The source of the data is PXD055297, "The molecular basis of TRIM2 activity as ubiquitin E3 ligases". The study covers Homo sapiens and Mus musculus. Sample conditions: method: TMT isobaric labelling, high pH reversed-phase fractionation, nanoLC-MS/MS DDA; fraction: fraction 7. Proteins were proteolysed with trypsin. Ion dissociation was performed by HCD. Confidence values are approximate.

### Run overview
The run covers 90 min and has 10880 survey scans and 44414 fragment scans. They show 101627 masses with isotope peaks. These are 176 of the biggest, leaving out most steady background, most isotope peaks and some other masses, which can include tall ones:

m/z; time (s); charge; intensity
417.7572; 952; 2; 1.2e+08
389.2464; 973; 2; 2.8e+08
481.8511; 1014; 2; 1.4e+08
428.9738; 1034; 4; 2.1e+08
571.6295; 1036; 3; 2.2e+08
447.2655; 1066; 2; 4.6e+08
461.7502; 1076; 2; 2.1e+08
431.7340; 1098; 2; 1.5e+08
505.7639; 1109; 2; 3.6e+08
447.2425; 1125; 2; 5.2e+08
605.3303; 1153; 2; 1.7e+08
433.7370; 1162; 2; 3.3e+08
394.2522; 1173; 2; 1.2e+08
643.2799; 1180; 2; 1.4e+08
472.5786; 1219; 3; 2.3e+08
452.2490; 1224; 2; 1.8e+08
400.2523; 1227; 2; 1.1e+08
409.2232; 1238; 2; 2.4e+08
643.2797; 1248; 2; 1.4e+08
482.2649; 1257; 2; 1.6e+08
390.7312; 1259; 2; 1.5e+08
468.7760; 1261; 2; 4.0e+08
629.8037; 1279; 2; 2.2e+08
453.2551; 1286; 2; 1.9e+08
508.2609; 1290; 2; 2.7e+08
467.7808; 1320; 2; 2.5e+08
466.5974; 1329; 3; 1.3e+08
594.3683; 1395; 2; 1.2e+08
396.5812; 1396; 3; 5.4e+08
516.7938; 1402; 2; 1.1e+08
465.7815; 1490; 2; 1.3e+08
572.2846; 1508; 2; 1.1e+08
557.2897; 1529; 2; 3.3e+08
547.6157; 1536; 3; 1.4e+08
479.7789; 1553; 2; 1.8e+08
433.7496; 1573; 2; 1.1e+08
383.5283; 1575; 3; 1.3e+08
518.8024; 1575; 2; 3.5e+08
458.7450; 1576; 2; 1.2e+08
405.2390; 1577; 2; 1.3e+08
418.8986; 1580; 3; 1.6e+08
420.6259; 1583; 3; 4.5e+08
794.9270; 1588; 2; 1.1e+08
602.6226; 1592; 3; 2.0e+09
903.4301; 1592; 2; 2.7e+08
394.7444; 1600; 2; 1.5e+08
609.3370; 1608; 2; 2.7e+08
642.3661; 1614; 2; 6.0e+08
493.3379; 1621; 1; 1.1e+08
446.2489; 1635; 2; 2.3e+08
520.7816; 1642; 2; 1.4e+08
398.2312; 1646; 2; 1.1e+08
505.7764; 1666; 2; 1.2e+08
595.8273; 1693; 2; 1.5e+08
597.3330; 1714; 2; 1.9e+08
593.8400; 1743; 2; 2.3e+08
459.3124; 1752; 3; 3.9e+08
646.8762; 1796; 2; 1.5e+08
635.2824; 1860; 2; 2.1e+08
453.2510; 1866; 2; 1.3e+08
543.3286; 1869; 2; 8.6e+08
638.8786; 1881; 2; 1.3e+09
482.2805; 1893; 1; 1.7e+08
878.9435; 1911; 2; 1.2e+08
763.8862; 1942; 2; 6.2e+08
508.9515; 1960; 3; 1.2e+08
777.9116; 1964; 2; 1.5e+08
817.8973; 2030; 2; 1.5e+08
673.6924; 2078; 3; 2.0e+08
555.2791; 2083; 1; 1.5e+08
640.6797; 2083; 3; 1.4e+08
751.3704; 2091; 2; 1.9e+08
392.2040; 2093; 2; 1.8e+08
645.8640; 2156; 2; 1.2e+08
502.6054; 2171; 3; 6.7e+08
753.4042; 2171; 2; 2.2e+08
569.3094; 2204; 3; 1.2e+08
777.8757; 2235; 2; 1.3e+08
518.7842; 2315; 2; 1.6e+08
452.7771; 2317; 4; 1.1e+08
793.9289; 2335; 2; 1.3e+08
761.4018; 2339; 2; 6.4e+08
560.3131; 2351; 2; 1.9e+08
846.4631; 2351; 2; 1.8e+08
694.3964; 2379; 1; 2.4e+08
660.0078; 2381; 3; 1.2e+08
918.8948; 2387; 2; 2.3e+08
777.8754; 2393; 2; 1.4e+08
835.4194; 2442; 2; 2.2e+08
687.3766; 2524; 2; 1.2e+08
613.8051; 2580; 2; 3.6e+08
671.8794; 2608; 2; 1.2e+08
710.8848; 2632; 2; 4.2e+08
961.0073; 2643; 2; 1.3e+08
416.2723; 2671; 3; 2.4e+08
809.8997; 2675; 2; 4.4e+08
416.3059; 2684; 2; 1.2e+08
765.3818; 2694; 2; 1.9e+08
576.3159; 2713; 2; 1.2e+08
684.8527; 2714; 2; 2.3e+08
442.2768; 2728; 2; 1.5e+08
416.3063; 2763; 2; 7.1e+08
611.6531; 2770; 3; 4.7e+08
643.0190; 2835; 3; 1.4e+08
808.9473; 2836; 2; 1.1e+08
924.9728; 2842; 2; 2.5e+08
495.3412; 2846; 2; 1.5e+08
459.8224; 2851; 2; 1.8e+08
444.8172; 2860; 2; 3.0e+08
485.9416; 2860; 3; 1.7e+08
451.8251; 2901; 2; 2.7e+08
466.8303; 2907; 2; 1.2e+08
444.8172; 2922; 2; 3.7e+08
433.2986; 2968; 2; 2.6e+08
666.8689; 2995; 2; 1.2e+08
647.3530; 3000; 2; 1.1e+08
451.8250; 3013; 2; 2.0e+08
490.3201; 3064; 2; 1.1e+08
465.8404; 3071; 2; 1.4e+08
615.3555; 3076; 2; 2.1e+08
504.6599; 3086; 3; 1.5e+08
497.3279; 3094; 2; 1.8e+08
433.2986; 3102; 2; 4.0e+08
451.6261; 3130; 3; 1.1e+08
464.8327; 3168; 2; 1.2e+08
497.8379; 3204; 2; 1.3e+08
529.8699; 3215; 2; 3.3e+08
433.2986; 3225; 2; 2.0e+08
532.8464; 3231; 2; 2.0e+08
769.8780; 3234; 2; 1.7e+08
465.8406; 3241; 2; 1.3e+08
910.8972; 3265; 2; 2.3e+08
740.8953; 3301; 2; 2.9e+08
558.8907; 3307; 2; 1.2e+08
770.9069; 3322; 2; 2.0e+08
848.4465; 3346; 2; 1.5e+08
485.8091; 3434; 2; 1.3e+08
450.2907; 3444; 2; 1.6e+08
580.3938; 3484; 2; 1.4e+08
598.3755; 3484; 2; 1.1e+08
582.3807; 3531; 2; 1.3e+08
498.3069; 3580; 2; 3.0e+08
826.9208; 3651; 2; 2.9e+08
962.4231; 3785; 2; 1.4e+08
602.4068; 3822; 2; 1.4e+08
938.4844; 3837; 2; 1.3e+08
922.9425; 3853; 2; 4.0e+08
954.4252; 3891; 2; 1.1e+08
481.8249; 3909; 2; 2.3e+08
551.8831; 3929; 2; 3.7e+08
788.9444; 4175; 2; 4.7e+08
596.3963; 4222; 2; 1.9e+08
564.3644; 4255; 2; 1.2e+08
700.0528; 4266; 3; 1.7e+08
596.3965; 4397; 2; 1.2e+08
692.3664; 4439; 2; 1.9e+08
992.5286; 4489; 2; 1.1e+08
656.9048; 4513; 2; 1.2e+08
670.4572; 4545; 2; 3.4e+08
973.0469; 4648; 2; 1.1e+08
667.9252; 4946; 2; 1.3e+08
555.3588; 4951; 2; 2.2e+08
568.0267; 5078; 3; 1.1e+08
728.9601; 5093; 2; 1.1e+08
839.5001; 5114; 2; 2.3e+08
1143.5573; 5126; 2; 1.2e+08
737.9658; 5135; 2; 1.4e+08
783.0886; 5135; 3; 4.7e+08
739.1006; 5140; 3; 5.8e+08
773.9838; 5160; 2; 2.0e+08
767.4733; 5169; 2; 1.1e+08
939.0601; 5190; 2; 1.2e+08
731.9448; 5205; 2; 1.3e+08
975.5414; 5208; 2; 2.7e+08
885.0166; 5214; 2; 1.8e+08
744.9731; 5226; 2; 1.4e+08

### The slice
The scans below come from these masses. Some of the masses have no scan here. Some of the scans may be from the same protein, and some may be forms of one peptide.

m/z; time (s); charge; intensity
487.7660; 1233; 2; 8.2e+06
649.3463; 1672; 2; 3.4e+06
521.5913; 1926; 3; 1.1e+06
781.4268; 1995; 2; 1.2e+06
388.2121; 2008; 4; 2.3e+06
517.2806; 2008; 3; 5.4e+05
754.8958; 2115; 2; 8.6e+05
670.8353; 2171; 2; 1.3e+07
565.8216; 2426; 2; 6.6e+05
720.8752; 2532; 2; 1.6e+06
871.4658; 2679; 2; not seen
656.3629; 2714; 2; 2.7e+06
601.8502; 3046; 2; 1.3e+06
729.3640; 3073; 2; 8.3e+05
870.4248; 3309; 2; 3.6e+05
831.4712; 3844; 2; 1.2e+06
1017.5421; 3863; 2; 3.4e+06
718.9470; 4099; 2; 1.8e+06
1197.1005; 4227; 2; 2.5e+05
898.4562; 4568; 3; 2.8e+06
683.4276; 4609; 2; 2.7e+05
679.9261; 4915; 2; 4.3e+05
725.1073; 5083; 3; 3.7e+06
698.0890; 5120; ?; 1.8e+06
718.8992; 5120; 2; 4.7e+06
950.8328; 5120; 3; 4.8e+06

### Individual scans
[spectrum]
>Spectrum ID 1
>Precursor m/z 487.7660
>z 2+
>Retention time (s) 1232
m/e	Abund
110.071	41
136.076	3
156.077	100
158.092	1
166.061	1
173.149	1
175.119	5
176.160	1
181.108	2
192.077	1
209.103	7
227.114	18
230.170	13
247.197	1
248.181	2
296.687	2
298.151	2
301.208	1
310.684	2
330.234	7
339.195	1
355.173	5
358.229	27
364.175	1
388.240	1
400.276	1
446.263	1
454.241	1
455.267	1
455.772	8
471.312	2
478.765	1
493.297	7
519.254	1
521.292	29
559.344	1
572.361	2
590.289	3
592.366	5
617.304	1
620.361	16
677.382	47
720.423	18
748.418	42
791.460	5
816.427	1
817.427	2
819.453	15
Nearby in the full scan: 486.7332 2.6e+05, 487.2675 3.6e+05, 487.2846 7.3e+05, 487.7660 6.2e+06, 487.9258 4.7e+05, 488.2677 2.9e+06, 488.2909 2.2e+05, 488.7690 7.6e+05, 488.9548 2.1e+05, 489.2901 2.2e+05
What each peak is:
- 156.077: y1+
- 227.114: y2+
- 298.151: y3+
- 355.173: y4+
- 454.241: y5+
- 617.304: y6+
- 358.229: b1+
- 521.292: b2+
- 620.361: b3+
- 677.382: b4+
- 748.418: b5+
- 819.453: b6+
- 209.103: y2-H2O+
- 330.234: a1+
- 493.297: a2+
- 592.366: a3+
- 720.423: a5+
- 791.460: a6+
- 478.765: p-H2O++
- 110.071: Imm-H
- 136.076: Imm-Y
- 230.170: tag ion
Sequences that fit:
- [+229.1629]-QYVGAAH (almost certain, 99%)
Source protein: LanC-like protein 2 (Lancl2, Q9JJK2)

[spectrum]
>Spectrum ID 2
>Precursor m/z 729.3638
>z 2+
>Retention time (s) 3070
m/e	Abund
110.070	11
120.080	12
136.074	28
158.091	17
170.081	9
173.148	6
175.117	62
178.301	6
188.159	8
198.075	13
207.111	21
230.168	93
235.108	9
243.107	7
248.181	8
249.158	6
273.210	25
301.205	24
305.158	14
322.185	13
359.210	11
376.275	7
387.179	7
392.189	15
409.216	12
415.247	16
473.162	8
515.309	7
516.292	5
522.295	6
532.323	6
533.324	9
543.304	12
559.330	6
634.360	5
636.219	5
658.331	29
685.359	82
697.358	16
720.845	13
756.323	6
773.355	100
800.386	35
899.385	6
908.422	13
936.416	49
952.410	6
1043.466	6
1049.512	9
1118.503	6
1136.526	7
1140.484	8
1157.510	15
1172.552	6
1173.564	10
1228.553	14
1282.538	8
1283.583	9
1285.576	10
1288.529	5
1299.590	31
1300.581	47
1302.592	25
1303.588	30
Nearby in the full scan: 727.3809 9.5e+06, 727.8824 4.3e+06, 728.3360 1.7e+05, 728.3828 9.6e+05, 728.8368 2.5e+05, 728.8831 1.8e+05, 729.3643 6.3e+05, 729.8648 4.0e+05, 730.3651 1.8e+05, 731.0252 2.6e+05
What each peak is:
- 175.117: y1+
- 322.185: y2+
- 409.216: y3+
- 522.295: y4+
- 685.359: y5+
- 800.386: y6+
- 1043.466: y8+
- 1157.510: y9+
- 301.205: b1+
- 415.247: b2+
- 543.304: b3+
- 658.331: b4+
- 773.355: b5+
- 936.416: b6+
- 1049.512: b7+
- 1136.526: b8+
- 158.091: y1-NH3+
- 305.158: y2-NH3+
- 392.189: y3-NH3+
- 1140.484: y9-NH3+
- 756.323: b5-NH3+
- 273.210: a1+
- 515.309: a3+
- 908.422: a6+
- 720.845: p-NH3++
- 207.111: int SF-CO
- 235.108: int SF
- 243.107: int NQ
- 120.080: Imm-F
- 136.074: Imm-Y
- 230.168: tag ion
Sequences that fit:
- [+229.1629]-ANQDDYISFR (almost certain, 99%)
Source protein: U3 small nucleolar ribonucleoprotein protein IMP4 (Imp4, Q8VHZ7)

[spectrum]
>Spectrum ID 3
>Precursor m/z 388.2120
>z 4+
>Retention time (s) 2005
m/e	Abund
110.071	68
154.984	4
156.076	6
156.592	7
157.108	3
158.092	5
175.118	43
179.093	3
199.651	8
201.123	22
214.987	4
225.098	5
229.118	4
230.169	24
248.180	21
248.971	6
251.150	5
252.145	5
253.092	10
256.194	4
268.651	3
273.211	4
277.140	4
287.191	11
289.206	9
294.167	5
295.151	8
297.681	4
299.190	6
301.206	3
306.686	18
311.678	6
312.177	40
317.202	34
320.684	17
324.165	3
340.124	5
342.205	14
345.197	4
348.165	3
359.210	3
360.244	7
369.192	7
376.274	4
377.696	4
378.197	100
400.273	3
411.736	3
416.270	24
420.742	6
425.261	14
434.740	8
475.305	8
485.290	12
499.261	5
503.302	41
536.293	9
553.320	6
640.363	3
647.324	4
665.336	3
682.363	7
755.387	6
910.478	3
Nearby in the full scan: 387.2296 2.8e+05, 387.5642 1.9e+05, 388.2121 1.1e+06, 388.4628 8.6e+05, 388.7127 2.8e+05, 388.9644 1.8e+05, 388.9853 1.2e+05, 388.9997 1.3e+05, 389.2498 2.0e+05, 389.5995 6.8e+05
What each peak is:
- 175.118: y1+
- 312.177: y2+
- 156.592: y2++
- 425.261: y3+
- 553.320: y4+
- 682.363: y5+
- 910.478: y7+
- 317.202: b1+
- 416.270: b2+
- 503.302: b3+
- 640.363: b4+
- 320.684: b4++
- 755.387: b5+
- 378.197: b5++
- 434.740: b6++
- 499.261: b7++
- 157.108: y1-H2O+
- 158.092: y1-NH3+
- 294.167: y2-H2O+
- 295.151: y2-NH3+
- 536.293: y4-NH3+
- 268.651: y4-NH3++
- 665.336: y5-NH3+
- 485.290: b3-H2O+
- 311.678: b4-H2O++
- 369.192: b5-H2O++
- 289.206: a1+
- 475.305: a3+
- 201.123: int DL-CO
- 225.098: int SH
- 229.118: int DL
- 251.150: int LH
- 253.092: int HD
- 324.165: int VSH
- 340.124: int SHD
- 110.071: Imm-H
- 230.169: tag ion
Sequences that fit:
- [+229.1629]-SVSHDLEQLHR (almost certain, 99%)
Source protein: TAF6-like RNA polymerase II p300/CBP-associated factor-associated factor 65 kDa subunit 6L (Taf6l, Q8R2K4)

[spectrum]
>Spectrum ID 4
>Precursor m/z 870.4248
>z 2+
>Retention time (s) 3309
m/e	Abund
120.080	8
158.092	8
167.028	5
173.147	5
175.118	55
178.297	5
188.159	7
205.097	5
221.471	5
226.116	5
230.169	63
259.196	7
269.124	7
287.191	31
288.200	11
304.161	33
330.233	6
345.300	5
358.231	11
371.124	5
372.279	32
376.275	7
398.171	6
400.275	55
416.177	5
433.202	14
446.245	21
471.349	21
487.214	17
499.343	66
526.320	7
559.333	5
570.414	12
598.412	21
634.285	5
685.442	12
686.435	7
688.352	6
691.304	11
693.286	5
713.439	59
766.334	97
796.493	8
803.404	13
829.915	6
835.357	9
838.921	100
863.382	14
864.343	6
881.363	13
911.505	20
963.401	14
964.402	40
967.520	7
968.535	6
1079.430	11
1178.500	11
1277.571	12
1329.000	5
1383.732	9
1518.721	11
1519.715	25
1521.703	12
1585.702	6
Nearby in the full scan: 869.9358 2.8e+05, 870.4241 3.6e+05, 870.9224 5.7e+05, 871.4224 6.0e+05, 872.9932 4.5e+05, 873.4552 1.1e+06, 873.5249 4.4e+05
What each peak is:
- 175.118: y1+
- 304.161: y2+
- 433.202: y3+
- 766.334: y6+
- 287.191: b1+
- 400.275: b2+
- 499.343: b3+
- 598.412: b4+
- 713.439: b5+
- 158.092: y1-NH3+
- 416.177: y3-NH3+
- 691.304: y5-H2O+
- 259.196: a1+
- 372.279: a2+
- 471.349: a3+
- 570.414: a4+
- 685.442: a5+
- 205.097: int GF
- 120.080: Imm-F
- 230.169: tag ion
Sequences that fit:
- [+229.1629]-GLVVDM[+15.9949]NGFEEER (almost certain, 99%)
Source protein: Alanine--tRNA ligase, cytoplasmic (Aars1, Q8BGQ7)

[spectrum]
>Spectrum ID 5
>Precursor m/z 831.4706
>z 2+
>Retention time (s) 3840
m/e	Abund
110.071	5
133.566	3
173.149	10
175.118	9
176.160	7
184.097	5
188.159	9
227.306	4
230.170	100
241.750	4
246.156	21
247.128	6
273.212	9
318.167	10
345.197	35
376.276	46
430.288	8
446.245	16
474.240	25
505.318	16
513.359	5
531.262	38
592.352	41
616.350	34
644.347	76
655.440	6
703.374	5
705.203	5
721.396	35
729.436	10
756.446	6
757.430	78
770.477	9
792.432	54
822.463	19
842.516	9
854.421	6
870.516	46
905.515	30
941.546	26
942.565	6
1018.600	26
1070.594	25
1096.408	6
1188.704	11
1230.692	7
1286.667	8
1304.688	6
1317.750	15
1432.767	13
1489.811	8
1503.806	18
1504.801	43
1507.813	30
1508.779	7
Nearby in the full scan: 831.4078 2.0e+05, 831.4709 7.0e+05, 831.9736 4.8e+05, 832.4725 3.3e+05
What each peak is:
- 376.276: y1+
- 505.318: y2+
- 592.352: y3+
- 721.396: y4+
- 792.432: y5+
- 905.515: y6+
- 1018.600: y7+
- 1188.704: y9+
- 1317.750: y10+
- 345.197: b1+
- 474.240: b2+
- 531.262: b3+
- 644.347: b4+
- 757.430: b5+
- 870.516: b6+
- 941.546: b7+
- 1070.594: b8+
- 1286.667: b10+
- 446.245: a2+
- 616.350: a4+
- 729.436: a5+
- 842.516: a6+
- 822.463: p-H2O++
- 230.170: tag ion
Sequences that fit:
- [+229.1629]-DEGLLLAESEK[+229.1629] (almost certain, 99%)
Source protein: Rootletin (Crocc, Q8CJ40)

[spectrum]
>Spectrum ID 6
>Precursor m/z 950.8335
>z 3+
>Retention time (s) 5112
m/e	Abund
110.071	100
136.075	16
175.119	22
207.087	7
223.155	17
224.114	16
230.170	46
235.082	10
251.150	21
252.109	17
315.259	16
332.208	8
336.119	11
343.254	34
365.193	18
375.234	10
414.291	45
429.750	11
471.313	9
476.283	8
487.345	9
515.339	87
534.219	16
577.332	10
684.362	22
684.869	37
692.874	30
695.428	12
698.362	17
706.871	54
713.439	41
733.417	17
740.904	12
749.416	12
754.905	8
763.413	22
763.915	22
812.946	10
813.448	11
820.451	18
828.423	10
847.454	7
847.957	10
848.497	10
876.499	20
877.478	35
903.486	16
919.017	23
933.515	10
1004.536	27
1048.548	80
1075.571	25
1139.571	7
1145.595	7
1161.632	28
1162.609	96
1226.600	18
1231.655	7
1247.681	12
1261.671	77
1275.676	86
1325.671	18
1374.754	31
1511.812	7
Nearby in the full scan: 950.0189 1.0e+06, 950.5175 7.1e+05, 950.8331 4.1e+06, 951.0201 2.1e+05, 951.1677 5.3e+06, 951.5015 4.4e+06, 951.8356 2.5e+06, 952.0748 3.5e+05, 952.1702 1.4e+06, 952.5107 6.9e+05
What each peak is:
- 175.119: y1+
- 375.234: y3+
- 476.283: y4+
- 577.332: y5+
- 733.417: y7+
- 820.451: y8+
- 1139.571: y11+
- 1226.600: y12+
- 1325.671: y13+
- 343.254: b1+
- 414.291: b2+
- 515.339: b3+
- 713.439: b5+
- 876.499: b6+
- 933.515: b7+
- 1048.548: b8+
- 1161.632: b9+
- 1275.676: b10+
- 706.871: b11++
- 763.413: b12++
- 812.946: b13++
- 903.486: y9-CH4SO+
- 1004.536: y10-CH4SO+
- 1075.571: y11-CH4SO+
- 1162.609: y12-CH4SO+
- 1261.671: y13-CH4SO+
- 1374.754: y14-CH4SO+
- 1511.812: y15-CH4SO+
- 695.428: b5-H2O+
- 698.362: b11-NH3++
- 754.905: b12-NH3++
- 847.454: b14-H2O++
- 847.957: b14-NH3++
- 315.259: a1+
- 487.345: a3+
- 1247.681: a10+
- 223.155: int HL-CO
- 224.114: int NH-CO
- 251.150: int HL
- 252.109: int NH
- 336.119: int YGD
- 365.193: int LNH
- 534.219: int PTYGD
- 110.071: Imm-H
- 136.075: Imm-Y
- 230.170: tag ion
- 763.915: b12++ M+1
- 813.448: b13++ M+1
Sequences that fit:
- [+229.1629]-LATPTYGDLNHLVSATM[+15.9949]SGVTTSLR (almost certain, 99%)
Source protein: Tubulin beta-3 chain (Tubb3, Q9ERD7)

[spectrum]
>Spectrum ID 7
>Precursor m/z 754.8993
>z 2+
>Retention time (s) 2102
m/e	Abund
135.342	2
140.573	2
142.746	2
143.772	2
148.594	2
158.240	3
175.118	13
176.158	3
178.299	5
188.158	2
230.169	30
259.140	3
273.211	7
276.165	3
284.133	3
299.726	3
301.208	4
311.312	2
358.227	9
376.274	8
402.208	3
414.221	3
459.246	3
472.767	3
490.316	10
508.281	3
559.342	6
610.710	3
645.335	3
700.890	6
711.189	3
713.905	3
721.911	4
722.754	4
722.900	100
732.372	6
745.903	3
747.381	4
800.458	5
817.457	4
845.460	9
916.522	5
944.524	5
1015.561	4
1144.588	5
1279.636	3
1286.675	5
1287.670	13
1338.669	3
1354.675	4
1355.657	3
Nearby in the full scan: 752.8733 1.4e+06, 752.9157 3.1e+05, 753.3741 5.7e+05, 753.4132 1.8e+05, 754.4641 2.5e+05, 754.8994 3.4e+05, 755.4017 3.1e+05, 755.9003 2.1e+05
What each peak is:
- 175.118: y1+
- 276.165: y2+
- 301.208: b1+
- 358.227: b2+
- 645.335: b5+
- 732.372: b6+
- 845.460: b7+
- 944.524: b8+
- 1015.561: b9+
- 259.140: y2-NH3+
- 800.458: y8-CH4SO+
- 1144.588: y12-CH4SO+
- 273.211: a1+
- 817.457: a7+
- 722.900: p-CH4SO++
- 745.903: p-H2O++
- 230.169: tag ion
Sequences that fit:
- [+229.1629]-AGGTESIVAAM[+15.9949]TR (almost certain, 99%)
Source protein: Armadillo repeat-containing protein 6 (Armc6, Q8BNU0)

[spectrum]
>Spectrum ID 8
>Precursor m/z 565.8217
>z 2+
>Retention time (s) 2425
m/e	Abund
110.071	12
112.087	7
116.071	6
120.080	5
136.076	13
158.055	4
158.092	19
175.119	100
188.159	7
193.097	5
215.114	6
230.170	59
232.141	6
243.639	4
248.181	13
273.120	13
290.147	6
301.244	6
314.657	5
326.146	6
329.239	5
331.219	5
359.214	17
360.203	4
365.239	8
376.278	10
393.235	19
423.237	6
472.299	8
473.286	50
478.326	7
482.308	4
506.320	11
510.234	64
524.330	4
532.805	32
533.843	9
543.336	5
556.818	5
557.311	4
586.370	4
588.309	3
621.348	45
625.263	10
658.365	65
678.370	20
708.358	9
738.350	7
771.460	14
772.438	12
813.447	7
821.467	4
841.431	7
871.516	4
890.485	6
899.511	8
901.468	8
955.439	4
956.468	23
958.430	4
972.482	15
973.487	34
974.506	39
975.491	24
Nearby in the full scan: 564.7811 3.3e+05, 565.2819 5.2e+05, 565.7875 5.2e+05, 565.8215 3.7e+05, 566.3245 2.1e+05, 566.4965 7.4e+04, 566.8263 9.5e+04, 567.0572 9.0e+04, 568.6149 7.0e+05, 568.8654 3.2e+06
What each peak is:
- 175.119: y1+
- 232.141: y2+
- 360.203: y3+
- 473.286: y4+
- 588.309: y5+
- 772.438: y7+
- 359.214: b1+
- 472.299: b2+
- 543.336: b3+
- 658.365: b4+
- 771.460: b5+
- 899.511: b6+
- 158.092: y1-NH3+
- 215.114: y2-NH3+
- 331.219: a1+
- 871.516: a6+
- 556.818: p-H2O++
- 557.311: p-NH3++
- 112.087: Imm-R-NH3
- 230.170: tag ion
Sequences that fit:
- [+229.1629]-ELADLQGR (almost certain, 99%)
Source protein: Rootletin (Crocc, Q8CJ40)

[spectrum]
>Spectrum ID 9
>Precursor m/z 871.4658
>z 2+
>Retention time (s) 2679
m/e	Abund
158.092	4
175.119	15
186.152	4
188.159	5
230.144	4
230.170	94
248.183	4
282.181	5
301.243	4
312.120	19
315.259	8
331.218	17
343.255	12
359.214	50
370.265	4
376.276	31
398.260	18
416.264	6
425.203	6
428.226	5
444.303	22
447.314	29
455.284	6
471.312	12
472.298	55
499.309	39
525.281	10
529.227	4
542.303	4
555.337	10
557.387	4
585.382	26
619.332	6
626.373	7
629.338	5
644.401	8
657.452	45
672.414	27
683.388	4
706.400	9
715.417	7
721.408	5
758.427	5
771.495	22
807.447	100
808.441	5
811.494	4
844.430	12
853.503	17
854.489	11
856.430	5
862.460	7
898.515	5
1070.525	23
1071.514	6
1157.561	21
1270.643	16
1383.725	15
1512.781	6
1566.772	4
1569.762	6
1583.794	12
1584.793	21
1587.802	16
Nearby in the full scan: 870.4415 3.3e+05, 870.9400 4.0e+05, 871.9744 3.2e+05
What each peak is:
- 175.119: y1+
- 542.303: y5+
- 629.338: y6+
- 844.430: y8+
- 1070.525: y10+
- 1157.561: y11+
- 1270.643: y12+
- 1383.725: y13+
- 359.214: b1+
- 472.298: b2+
- 585.382: b3+
- 672.414: b4+
- 898.515: b6+
- 158.092: y1-NH3+
- 428.226: y4-NH3+
- 525.281: y5-NH3+
- 331.218: a1+
- 444.303: a2+
- 557.387: a3+
- 862.460: p-H2O++
- 529.227: int PESQS
- 230.170: tag ion
Sequences that fit:
- [+229.1629]-EILSPESQSPNGVR (almost certain, 99%)
Source protein: Ribosomal RNA processing protein 1 homolog B (Rrp1b, Q91YK2)

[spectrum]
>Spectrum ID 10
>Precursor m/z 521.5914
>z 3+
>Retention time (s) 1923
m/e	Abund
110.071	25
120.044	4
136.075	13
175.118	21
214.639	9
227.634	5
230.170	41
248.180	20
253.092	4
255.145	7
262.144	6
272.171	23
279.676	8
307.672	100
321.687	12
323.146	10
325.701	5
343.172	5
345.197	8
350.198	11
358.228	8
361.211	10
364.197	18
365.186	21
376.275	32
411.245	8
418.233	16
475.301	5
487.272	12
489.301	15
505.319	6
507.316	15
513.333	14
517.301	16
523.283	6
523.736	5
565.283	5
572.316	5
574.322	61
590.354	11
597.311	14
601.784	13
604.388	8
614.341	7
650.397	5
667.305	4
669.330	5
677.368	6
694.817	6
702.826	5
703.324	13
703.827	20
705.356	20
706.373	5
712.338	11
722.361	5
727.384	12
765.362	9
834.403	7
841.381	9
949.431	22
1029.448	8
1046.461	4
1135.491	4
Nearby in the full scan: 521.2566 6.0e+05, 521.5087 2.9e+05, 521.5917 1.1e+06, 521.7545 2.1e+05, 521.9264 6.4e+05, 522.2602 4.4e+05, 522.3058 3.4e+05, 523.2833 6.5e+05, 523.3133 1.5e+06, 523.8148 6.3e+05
What each peak is:
- 175.118: y1+
- 272.171: y2+
- 214.639: y3++
- 614.341: y5+
- 307.672: y5++
- 365.186: y6++
- 1046.461: y9+
- 523.736: y9++
- 601.784: y11++
- 361.211: b1+
- 418.233: b2+
- 517.301: b3+
- 574.322: b4+
- 705.356: b5+
- 834.403: b6+
- 949.431: b7+
- 1135.491: b9+
- 694.817: b11++
- 255.145: y2-NH3+
- 411.245: y3-NH3+
- 597.311: y5-NH3+
- 712.338: y6-NH3+
- 841.381: y7-NH3+
- 1029.448: y9-NH3+
- 489.301: a3+
- 677.368: a5+
- 343.172: int GER
- 230.170: tag ion
Sequences that fit:
- [+229.1629]-MGVGMEDGERPR (almost certain, 99%)
Source protein: Protein PRRC2A (Prrc2a, Q7TSC1)

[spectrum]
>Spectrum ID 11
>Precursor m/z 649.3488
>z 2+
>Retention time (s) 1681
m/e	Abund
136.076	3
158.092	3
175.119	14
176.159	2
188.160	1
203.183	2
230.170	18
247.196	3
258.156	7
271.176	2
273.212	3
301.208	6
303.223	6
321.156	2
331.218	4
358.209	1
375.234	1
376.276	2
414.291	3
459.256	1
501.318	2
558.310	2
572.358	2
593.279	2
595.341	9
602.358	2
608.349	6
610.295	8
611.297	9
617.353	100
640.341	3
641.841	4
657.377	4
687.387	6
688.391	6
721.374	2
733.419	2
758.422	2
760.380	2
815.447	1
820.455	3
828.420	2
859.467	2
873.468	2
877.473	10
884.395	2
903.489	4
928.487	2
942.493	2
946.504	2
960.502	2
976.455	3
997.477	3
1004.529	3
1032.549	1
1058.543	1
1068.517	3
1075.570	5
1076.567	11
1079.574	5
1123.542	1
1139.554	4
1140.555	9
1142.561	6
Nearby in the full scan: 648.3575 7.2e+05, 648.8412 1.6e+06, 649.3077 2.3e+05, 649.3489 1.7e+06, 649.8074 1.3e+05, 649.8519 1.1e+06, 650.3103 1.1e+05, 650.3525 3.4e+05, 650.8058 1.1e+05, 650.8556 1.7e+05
Compared with scan 6, the neutral mass is about 1552.80 Da lighter. The peaks in common include scan 6's y1+, y3+, y7+ and y8+.
What each peak is:
- 175.119: y1+
- 375.234: y3+
- 733.419: y7+
- 820.455: y8+
- 331.218: b1+
- 721.374: b5+
- 158.092: y1-NH3+
- 271.176: y2-NH3+
- 358.209: y3-NH3+
- 459.256: y4-NH3+
- 903.489: y9-CH4SO+
- 558.310: b4-CH4SO+
- 657.377: b5-CH4SO+
- 758.422: b6-CH4SO+
- 859.467: b7-CH4SO+
- 946.504: b8-CH4SO+
- 303.223: a1+
- 617.353: p-CH4SO++
- 640.341: p-H2O++
- 230.170: tag ion
Sequences that fit:
- [+229.1629]-TM[+15.9949]SGVTTSLR (more likely than not, 80%)
Source protein: Tubulin beta-3 chain (Tubb3, Q9ERD7) (or a close relative), if the peptide is right

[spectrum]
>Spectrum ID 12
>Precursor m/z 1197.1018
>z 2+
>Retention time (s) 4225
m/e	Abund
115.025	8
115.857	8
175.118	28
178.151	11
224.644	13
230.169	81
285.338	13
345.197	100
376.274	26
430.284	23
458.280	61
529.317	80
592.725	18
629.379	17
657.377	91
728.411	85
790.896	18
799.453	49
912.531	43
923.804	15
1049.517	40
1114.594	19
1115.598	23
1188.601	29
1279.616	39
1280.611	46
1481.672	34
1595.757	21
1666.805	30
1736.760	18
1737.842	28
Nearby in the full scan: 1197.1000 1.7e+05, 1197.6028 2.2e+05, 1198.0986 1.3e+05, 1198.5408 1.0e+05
What each peak is:
- 175.118: y1+
- 1049.517: y10+
- 1279.616: y12+
- 1481.672: y14+
- 345.197: b1+
- 458.280: b2+
- 529.317: b3+
- 657.377: b4+
- 728.411: b5+
- 799.453: b6+
- 912.531: b7+
- 1114.594: b9+
- 430.284: a2+
- 629.379: a4+
- 1188.601: p-NH3++
- 230.169: tag ion
- 1115.598: b9+ M+1
- 1280.611: y12+ M+1
Sequences that fit:
- [+229.1629]-DLAQAALSDTESGVQLSSSER (almost certain, 99%)
Source protein: Rootletin (Crocc, Q8CJ40)

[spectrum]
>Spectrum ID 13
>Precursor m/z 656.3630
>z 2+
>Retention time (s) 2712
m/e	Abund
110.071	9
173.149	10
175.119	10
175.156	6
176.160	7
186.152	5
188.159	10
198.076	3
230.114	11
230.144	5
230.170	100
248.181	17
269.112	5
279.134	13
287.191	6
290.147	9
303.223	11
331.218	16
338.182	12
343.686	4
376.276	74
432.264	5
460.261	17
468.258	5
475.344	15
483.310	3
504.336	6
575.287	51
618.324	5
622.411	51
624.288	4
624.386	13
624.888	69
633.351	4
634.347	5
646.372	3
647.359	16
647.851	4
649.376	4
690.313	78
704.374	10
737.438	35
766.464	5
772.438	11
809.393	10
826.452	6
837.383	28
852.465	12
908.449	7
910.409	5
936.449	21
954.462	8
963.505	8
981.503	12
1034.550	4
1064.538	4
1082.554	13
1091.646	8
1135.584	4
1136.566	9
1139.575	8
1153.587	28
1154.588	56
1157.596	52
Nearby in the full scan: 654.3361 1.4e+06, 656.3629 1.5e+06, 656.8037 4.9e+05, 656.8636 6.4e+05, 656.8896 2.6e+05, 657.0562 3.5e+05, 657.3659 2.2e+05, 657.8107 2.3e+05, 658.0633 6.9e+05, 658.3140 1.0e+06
What each peak is:
- 376.276: y1+
- 475.344: y2+
- 622.411: y3+
- 737.438: y4+
- 852.465: y5+
- 981.503: y6+
- 331.218: b1+
- 460.261: b2+
- 575.287: b3+
- 690.313: b4+
- 837.383: b5+
- 936.449: b6+
- 963.505: y6-H2O+
- 303.223: a1+
- 432.264: a2+
- 809.393: a5+
- 647.359: p-H2O++
- 647.851: p-NH3++
- 230.170: tag ion
Sequences that fit:
- [+229.1629]-TEDDFVK[+229.1629] (almost certain, 99%)
Source protein: Ribosomal RNA processing protein 1 homolog B (Rrp1b, Q91YK2)

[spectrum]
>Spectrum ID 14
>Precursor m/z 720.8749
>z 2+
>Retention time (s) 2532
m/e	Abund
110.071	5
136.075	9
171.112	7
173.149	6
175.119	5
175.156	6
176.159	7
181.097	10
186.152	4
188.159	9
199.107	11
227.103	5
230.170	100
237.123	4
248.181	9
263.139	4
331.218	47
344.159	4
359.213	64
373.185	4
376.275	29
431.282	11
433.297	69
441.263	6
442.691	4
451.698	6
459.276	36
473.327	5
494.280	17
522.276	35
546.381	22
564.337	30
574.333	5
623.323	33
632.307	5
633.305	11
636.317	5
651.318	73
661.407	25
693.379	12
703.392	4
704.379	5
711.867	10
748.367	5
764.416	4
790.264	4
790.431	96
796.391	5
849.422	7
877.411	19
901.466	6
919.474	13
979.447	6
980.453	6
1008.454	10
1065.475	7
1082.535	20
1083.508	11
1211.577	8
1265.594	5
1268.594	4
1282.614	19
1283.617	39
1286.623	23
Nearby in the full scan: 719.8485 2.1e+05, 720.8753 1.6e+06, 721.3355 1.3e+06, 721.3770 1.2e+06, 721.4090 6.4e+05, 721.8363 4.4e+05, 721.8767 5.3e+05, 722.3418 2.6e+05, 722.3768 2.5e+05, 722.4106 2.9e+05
What each peak is:
- 376.275: y1+
- 433.297: y2+
- 564.337: y3+
- 693.379: y4+
- 790.431: y5+
- 919.474: y6+
- 1082.535: y7+
- 359.213: b1+
- 522.276: b2+
- 651.318: b3+
- 748.367: b4+
- 877.411: b5+
- 1008.454: b6+
- 1065.475: b7+
- 901.466: y6-H2O+
- 633.305: b3-H2O+
- 331.218: a1+
- 494.280: a2+
- 623.323: a3+
- 849.422: a5+
- 980.453: a6+
- 711.867: p-H2O++
- 199.107: int EP-CO
- 227.103: int EP
- 136.075: Imm-Y
- 230.170: tag ion
Sequences that fit:
- [+229.1629]-EYEPEMGK[+229.1629] (almost certain, 99%)
Source protein: Sarcoplasmic/endoplasmic reticulum calcium ATPase 2 (Atp2a2, O55143) (or a close relative)

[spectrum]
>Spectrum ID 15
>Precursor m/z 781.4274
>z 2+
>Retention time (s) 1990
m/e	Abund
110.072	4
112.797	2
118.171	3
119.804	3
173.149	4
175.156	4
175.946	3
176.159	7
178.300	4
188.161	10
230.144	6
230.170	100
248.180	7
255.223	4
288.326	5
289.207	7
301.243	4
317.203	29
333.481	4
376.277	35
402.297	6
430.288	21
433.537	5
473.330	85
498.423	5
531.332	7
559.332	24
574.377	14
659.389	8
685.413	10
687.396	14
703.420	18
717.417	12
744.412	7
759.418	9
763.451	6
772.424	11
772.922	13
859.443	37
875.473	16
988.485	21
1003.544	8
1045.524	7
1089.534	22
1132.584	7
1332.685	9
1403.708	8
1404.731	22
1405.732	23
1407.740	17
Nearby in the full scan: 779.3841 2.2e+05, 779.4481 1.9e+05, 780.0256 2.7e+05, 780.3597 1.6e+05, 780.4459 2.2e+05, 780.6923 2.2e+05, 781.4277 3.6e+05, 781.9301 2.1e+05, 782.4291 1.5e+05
What each peak is:
- 376.277: y1+
- 473.330: y2+
- 574.377: y3+
- 703.420: y4+
- 875.473: y6+
- 1003.544: y7+
- 1132.584: y8+
- 317.203: b1+
- 430.288: b2+
- 559.332: b3+
- 687.396: b4+
- 744.412: b5+
- 859.443: b6+
- 988.485: b7+
- 1089.534: b8+
- 685.413: y4-H2O+
- 289.207: a1+
- 402.297: a2+
- 531.332: a3+
- 772.424: p-H2O++
- 772.922: p-NH3++
- 230.170: tag ion
Sequences that fit:
- [+229.1629]-SLEQGDETPK[+229.1629] (almost certain, 99%)
Source protein: Protein PRRC2A (Prrc2a, Q7TSC1)

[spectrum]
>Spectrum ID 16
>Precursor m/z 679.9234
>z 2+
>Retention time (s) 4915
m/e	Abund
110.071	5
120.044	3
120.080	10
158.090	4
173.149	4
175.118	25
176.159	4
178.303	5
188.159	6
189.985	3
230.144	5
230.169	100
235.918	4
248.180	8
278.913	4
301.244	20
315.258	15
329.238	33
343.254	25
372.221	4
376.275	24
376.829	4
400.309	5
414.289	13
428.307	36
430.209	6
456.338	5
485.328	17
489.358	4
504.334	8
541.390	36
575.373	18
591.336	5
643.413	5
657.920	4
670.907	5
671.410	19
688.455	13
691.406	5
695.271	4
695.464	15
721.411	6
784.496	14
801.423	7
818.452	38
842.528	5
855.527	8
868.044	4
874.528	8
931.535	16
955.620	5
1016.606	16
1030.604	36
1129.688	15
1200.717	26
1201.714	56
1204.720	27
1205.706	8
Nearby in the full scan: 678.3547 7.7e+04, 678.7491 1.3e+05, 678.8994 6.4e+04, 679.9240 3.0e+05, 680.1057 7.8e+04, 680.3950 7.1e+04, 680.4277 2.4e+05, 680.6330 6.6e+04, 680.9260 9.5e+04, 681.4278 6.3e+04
What each peak is:
- 175.118: y1+
- 818.452: y7+
- 931.535: y8+
- 1030.604: y9+
- 329.238: b1+
- 428.307: b2+
- 541.390: b3+
- 695.464: b5+
- 842.528: b6+
- 158.090: y1-NH3+
- 372.221: y3-NH3+
- 801.423: y7-NH3+
- 301.244: a1+
- 400.309: a2+
- 671.410: p-NH3++
- 430.209: int PGFQ
- 120.080: Imm-F
- 230.169: tag ion
Sequences that fit:
- [+229.1629]-VVLPGFQTLR (highly likely, 90%)
Source protein: Beta-galactoside alpha-2,6-sialyltransferase 2 (St6gal2, Q76K27)

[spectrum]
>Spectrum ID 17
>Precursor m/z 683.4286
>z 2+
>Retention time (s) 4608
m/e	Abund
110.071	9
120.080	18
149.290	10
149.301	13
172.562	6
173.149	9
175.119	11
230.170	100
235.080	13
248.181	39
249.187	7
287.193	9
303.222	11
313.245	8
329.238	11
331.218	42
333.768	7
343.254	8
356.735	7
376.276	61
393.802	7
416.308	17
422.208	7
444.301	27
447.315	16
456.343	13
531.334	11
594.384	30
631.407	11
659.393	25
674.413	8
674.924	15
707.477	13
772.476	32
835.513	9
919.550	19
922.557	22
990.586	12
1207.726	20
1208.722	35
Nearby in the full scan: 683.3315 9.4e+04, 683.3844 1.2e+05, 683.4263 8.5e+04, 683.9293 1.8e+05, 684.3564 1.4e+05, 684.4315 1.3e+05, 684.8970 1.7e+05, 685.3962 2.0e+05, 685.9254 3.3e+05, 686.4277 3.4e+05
What each peak is:
- 376.276: y1+
- 447.315: y2+
- 594.384: y3+
- 707.477: y4+
- 835.513: y5+
- 922.557: y6+
- 331.218: b1+
- 444.301: b2+
- 531.334: b3+
- 659.393: b4+
- 772.476: b5+
- 919.550: b6+
- 990.586: b7+
- 303.222: a1+
- 416.308: a2+
- 674.924: p-NH3++
- 120.080: Imm-F
- 230.170: tag ion
Sequences that fit:
- [+229.1629]-TISQLFAK[+229.1629] (almost certain, 99%)
Source protein: Angiomotin (Amot, Q8VHG2)

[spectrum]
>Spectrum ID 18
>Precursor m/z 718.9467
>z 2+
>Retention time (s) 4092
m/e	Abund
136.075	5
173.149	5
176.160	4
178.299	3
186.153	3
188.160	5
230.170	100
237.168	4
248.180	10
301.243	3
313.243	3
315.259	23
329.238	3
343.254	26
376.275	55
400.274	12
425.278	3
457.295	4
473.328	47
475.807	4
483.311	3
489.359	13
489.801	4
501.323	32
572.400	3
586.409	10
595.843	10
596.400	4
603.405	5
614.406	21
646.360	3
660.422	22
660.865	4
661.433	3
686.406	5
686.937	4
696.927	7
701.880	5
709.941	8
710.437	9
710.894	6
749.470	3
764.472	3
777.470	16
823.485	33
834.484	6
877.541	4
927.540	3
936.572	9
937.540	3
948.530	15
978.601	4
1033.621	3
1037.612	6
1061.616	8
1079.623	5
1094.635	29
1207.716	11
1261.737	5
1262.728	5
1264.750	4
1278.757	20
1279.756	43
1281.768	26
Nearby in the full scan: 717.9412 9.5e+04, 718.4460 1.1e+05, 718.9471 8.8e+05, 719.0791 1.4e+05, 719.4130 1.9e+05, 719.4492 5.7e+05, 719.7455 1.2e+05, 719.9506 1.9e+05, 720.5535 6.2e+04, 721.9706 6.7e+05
What each peak is:
- 376.275: y1+
- 489.359: y2+
- 603.405: y3+
- 660.422: y4+
- 823.485: y5+
- 936.572: y6+
- 1037.612: y7+
- 1094.635: y8+
- 343.254: b1+
- 400.274: b2+
- 501.323: b3+
- 614.406: b4+
- 777.470: b5+
- 834.484: b6+
- 948.530: b7+
- 1061.616: b8+
- 483.311: b3-H2O+
- 596.400: b4-H2O+
- 315.259: a1+
- 473.328: a3+
- 586.409: a4+
- 749.470: a5+
- 1033.621: a8+
- 709.941: p-H2O++
- 710.437: p-NH3++
- 136.075: Imm-Y
- 230.170: tag ion
Sequences that fit:
- [+229.1629]-IGTIYGNLK[+229.1629] (almost certain, 99%)
Source protein: Alanine--tRNA ligase, cytoplasmic (Aars1, Q8BGQ7)

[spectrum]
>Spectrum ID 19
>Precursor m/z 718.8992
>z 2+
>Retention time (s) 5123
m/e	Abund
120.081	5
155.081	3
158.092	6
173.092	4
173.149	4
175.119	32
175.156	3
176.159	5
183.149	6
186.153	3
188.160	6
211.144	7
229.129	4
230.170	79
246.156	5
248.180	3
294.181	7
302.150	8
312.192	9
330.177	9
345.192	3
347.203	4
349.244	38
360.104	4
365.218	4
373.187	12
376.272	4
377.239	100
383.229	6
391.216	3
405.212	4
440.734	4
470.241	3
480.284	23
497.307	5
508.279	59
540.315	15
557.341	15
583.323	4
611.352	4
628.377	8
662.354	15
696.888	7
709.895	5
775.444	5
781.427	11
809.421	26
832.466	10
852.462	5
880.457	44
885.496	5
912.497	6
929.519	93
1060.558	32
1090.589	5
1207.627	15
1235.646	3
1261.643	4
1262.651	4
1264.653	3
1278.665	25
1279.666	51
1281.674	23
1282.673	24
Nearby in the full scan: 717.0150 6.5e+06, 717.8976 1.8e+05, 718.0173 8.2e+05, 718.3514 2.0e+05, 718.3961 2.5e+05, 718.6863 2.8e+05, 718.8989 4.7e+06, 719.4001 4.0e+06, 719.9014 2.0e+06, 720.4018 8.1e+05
What each peak is:
- 175.119: y1+
- 246.156: y2+
- 347.203: y3+
- 557.341: y5+
- 628.377: y6+
- 775.444: y7+
- 832.466: y8+
- 929.519: y9+
- 1060.558: y10+
- 377.239: b1+
- 508.279: b2+
- 662.354: b4+
- 809.421: b5+
- 880.457: b6+
- 1090.589: b8+
- 158.092: y1-NH3+
- 229.129: y2-NH3+
- 330.177: y3-NH3+
- 540.315: y5-NH3+
- 611.352: y6-NH3+
- 912.497: y9-NH3+
- 349.244: a1+
- 480.284: a2+
- 781.427: a5+
- 852.462: a6+
- 709.895: p-H2O++
- 155.081: int PG
- 173.092: int TA
- 183.149: int PL-CO
- 211.144: int PL
- 294.181: int PLT-H2O
- 302.150: int PGF
- 312.192: int PLT
- 373.187: int PGFA
- 383.229: int APLT
- 470.241: int PGFAP
- 583.323: int PGFAPL
- 120.081: Imm-F
- 230.170: tag ion
Sequences that fit:
- [+229.1629]-FMPGFAPLTAR (almost certain, 99%)
Source protein: Tubulin beta-3 chain (Tubb3, Q9ERD7) (or a close relative)

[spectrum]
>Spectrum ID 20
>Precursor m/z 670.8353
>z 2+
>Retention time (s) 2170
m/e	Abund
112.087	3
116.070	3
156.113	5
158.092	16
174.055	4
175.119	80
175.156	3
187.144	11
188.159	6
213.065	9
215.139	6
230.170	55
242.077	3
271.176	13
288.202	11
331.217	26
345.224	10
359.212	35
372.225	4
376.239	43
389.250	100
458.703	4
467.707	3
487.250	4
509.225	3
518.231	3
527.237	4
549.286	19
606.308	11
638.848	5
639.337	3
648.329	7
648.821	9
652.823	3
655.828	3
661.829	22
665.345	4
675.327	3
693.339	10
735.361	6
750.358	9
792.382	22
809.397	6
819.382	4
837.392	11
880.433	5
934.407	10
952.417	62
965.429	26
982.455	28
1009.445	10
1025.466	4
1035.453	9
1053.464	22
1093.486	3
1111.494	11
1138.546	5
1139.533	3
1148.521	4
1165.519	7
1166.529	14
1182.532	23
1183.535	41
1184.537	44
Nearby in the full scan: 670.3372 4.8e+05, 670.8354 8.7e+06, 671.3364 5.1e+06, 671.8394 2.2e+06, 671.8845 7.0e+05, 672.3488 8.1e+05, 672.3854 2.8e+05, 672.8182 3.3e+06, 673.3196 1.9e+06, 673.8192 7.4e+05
What each peak is:
- 175.119: y1+
- 288.202: y2+
- 389.250: y3+
- 648.329: y6+
- 735.361: y7+
- 792.382: y8+
- 982.455: y9+
- 359.212: b1+
- 549.286: b2+
- 606.308: b3+
- 693.339: b4+
- 750.358: b5+
- 837.392: b6+
- 952.417: b7+
- 1053.464: b8+
- 158.092: y1-NH3+
- 271.176: y2-NH3+
- 372.225: y3-NH3+
- 487.250: y4-NH3+
- 965.429: y9-NH3+
- 675.327: b4-H2O+
- 819.382: b6-H2O+
- 934.407: b7-H2O+
- 1035.453: b8-H2O+
- 331.217: a1+
- 665.345: a4+
- 809.397: a6+
- 1025.466: a8+
- 661.829: p-H2O++
- 187.144: int TL-CO
- 215.139: int TL
- 112.087: Imm-R-NH3
- 230.170: tag ion
Sequences that fit:
- [+229.1629]-EW[+3.9949]GSGSDTLR (highly likely, 90%)
Source protein: Sarcoplasmic/endoplasmic reticulum calcium ATPase 2 (Atp2a2, O55143)

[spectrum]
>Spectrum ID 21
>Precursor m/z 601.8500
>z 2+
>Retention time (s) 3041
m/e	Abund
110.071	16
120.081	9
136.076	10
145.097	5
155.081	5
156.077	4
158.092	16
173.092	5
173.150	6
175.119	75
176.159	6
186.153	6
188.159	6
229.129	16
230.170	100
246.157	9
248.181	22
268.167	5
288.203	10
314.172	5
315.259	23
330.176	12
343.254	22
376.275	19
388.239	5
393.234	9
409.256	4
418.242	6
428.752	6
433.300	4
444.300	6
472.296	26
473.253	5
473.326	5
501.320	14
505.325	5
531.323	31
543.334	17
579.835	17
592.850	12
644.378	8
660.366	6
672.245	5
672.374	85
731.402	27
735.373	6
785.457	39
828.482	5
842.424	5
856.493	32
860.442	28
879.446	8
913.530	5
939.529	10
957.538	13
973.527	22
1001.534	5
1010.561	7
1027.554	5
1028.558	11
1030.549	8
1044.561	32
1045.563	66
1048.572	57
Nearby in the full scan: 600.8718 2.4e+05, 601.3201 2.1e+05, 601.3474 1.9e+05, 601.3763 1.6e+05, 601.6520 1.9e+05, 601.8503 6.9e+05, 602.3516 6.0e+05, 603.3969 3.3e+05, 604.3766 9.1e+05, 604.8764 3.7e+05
What each peak is:
- 175.119: y1+
- 246.157: y2+
- 418.242: y4+
- 531.323: y5+
- 660.366: y6+
- 731.402: y7+
- 860.442: y8+
- 343.254: b1+
- 472.296: b2+
- 543.334: b3+
- 672.374: b4+
- 785.457: b5+
- 856.493: b6+
- 957.538: b7+
- 158.092: y1-NH3+
- 229.129: y2-NH3+
- 330.176: y3-NH3+
- 842.424: y8-H2O+
- 939.529: b7-H2O+
- 1010.561: b8-H2O+
- 315.259: a1+
- 444.300: a2+
- 644.378: a4+
- 592.850: p-H2O++
- 145.097: int AT-CO
- 155.081: int AT-H2O
- 173.092: int AT
- 314.172: int AEL
- 230.170: tag ion
Sequences that fit:
- [+229.1629]-LEAELATAR (almost certain, 99%)
Source protein: Angiomotin (Amot, Q8VHG2)

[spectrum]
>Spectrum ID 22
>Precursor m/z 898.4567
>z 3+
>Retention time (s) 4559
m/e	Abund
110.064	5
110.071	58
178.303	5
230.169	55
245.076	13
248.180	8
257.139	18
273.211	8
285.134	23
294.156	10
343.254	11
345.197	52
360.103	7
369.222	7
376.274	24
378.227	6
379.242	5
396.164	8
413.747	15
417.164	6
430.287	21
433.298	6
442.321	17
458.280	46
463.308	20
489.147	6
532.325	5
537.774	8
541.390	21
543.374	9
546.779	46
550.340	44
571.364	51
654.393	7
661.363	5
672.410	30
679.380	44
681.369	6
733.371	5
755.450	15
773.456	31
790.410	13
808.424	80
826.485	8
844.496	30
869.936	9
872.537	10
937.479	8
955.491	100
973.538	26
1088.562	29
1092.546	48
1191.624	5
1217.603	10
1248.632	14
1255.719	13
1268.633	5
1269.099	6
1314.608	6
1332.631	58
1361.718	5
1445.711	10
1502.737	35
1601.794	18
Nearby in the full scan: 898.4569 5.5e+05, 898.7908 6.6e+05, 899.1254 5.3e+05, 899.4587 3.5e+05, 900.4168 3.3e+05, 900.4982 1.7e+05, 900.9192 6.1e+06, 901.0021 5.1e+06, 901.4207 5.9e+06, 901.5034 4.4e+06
What each peak is:
- 376.274: y1+
- 463.308: y2+
- 550.340: y3+
- 679.380: y4+
- 808.424: y5+
- 955.491: y6+
- 1092.546: y7+
- 546.779: y7++
- 1191.624: y8+
- 1248.632: y9+
- 1361.718: y10+
- 681.369: y10++
- 345.197: b1+
- 458.280: b2+
- 571.364: b3+
- 672.410: b4+
- 773.456: b5+
- 844.496: b6+
- 973.538: b7+
- 1088.562: b8+
- 1217.603: b9+
- 1332.631: b10+
- 1445.711: b11+
- 1502.737: b12+
- 1601.794: b13+
- 869.936: b14++
- 532.325: y3-H2O+
- 661.363: y4-H2O+
- 790.410: y5-H2O+
- 937.479: y6-H2O+
- 537.774: y7-H2O++
- 654.393: b4-H2O+
- 755.450: b5-H2O+
- 826.485: b6-H2O+
- 1314.608: b10-H2O+
- 430.287: a2+
- 543.374: a3+
- 245.076: int ED
- 257.139: int HF-CO
- 285.134: int HF
- 294.156: int GVH
- 360.103: int DED
- 417.164: int TAED
- 489.147: int EDED
- 110.071: Imm-H
- 230.169: tag ion
Sequences that fit:
- [+229.1629]-DIITTAEDEDLGVHFEESSK[+229.1629] (almost certain, 99%)
Source protein: X-ray repair cross-complementing protein 6 (Xrcc6, P23475)

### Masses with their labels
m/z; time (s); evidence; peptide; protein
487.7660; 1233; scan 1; [+229.1629]-QYVGAAH; Lancl2
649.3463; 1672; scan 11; [+229.1629]-TM[+15.9949]SGVTTSLR (uncertain); Tubb3 (or a close relative), if the peptide is right
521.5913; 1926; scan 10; [+229.1629]-MGVGMEDGERPR; Prrc2a
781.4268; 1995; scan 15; [+229.1629]-SLEQGDETPK[+229.1629]; Prrc2a
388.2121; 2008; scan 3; [+229.1629]-SVSHDLEQLHR; Taf6l
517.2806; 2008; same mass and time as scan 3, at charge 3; [+229.1629]-SVSHDLEQLHR; Taf6l
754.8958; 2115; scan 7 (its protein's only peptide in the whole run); [+229.1629]-AGGTESIVAAM[+15.9949]TR; Armc6 (rests on one peptide)
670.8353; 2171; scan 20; [+229.1629]-EW[+3.9949]GSGSDTLR; Atp2a2
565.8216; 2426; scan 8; [+229.1629]-ELADLQGR; Crocc
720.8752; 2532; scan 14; [+229.1629]-EYEPEMGK[+229.1629]; Atp2a2 (or a close relative)
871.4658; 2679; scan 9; [+229.1629]-EILSPESQSPNGVR; Rrp1b
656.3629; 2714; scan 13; [+229.1629]-TEDDFVK[+229.1629]; Rrp1b
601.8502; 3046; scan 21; [+229.1629]-LEAELATAR; Amot
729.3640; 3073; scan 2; [+229.1629]-ANQDDYISFR; Imp4
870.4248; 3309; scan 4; [+229.1629]-GLVVDM[+15.9949]NGFEEER; Aars1
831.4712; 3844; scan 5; [+229.1629]-DEGLLLAESEK[+229.1629]; Crocc
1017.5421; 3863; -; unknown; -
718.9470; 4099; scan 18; [+229.1629]-IGTIYGNLK[+229.1629]; Aars1
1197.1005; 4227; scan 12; [+229.1629]-DLAQAALSDTESGVQLSSSER; Crocc
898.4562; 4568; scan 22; [+229.1629]-DIITTAEDEDLGVHFEESSK[+229.1629]; Xrcc6
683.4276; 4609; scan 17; [+229.1629]-TISQLFAK[+229.1629]; Amot
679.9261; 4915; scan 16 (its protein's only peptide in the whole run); [+229.1629]-VVLPGFQTLR; St6gal2 (rests on one peptide)
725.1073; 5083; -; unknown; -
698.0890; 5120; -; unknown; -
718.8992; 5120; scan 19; [+229.1629]-FMPGFAPLTAR; Tubb3 (or a close relative)
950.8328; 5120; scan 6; [+229.1629]-LATPTYGDLNHLVSATM[+15.9949]SGVTTSLR; Tubb3

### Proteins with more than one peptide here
- Scans 4 and 18: 2 peptides of Alanine--tRNA ligase, cytoplasmic (Aars1, Q8BGQ7). These scans cover residues 433-445 and 576-584 of its 968 residues.
- Scans 5, 8 and 12: 3 peptides of Rootletin (Crocc, Q8CJ40). These scans cover residues 457-477, 1051-1061 and 1303-1310 of its 2009 residues.
- Scans 6 and 19: 2 peptides of Tubulin beta-3 chain (Tubb3, Q9ERD7). These scans cover residues 217-241 and 266-276 of its 450 residues. 1 of the peptides could also come from a close relative. Scan 11 may belong here too.
- Scans 9 and 13: 2 peptides of Ribosomal RNA processing protein 1 homolog B (Rrp1b, Q91YK2). These scans cover residues 152-165 and 604-610 of its 724 residues.
- Scans 10 and 15: 2 peptides of Protein PRRC2A (Prrc2a, Q7TSC1). These scans cover residues 967-976 and 1225-1236 of its 2158 residues.
- Scans 14 and 20: 2 peptides of Sarcoplasmic/endoplasmic reticulum calcium ATPase 2 (Atp2a2, O55143). These scans cover residues 121-128 and 550-559 of its 1044 residues. 1 of the peptides could also come from a close relative.
- Scans 17 and 21: 2 peptides of Angiomotin (Amot, Q8VHG2). These scans cover residues 515-522 and 533-541 of its 1126 residues.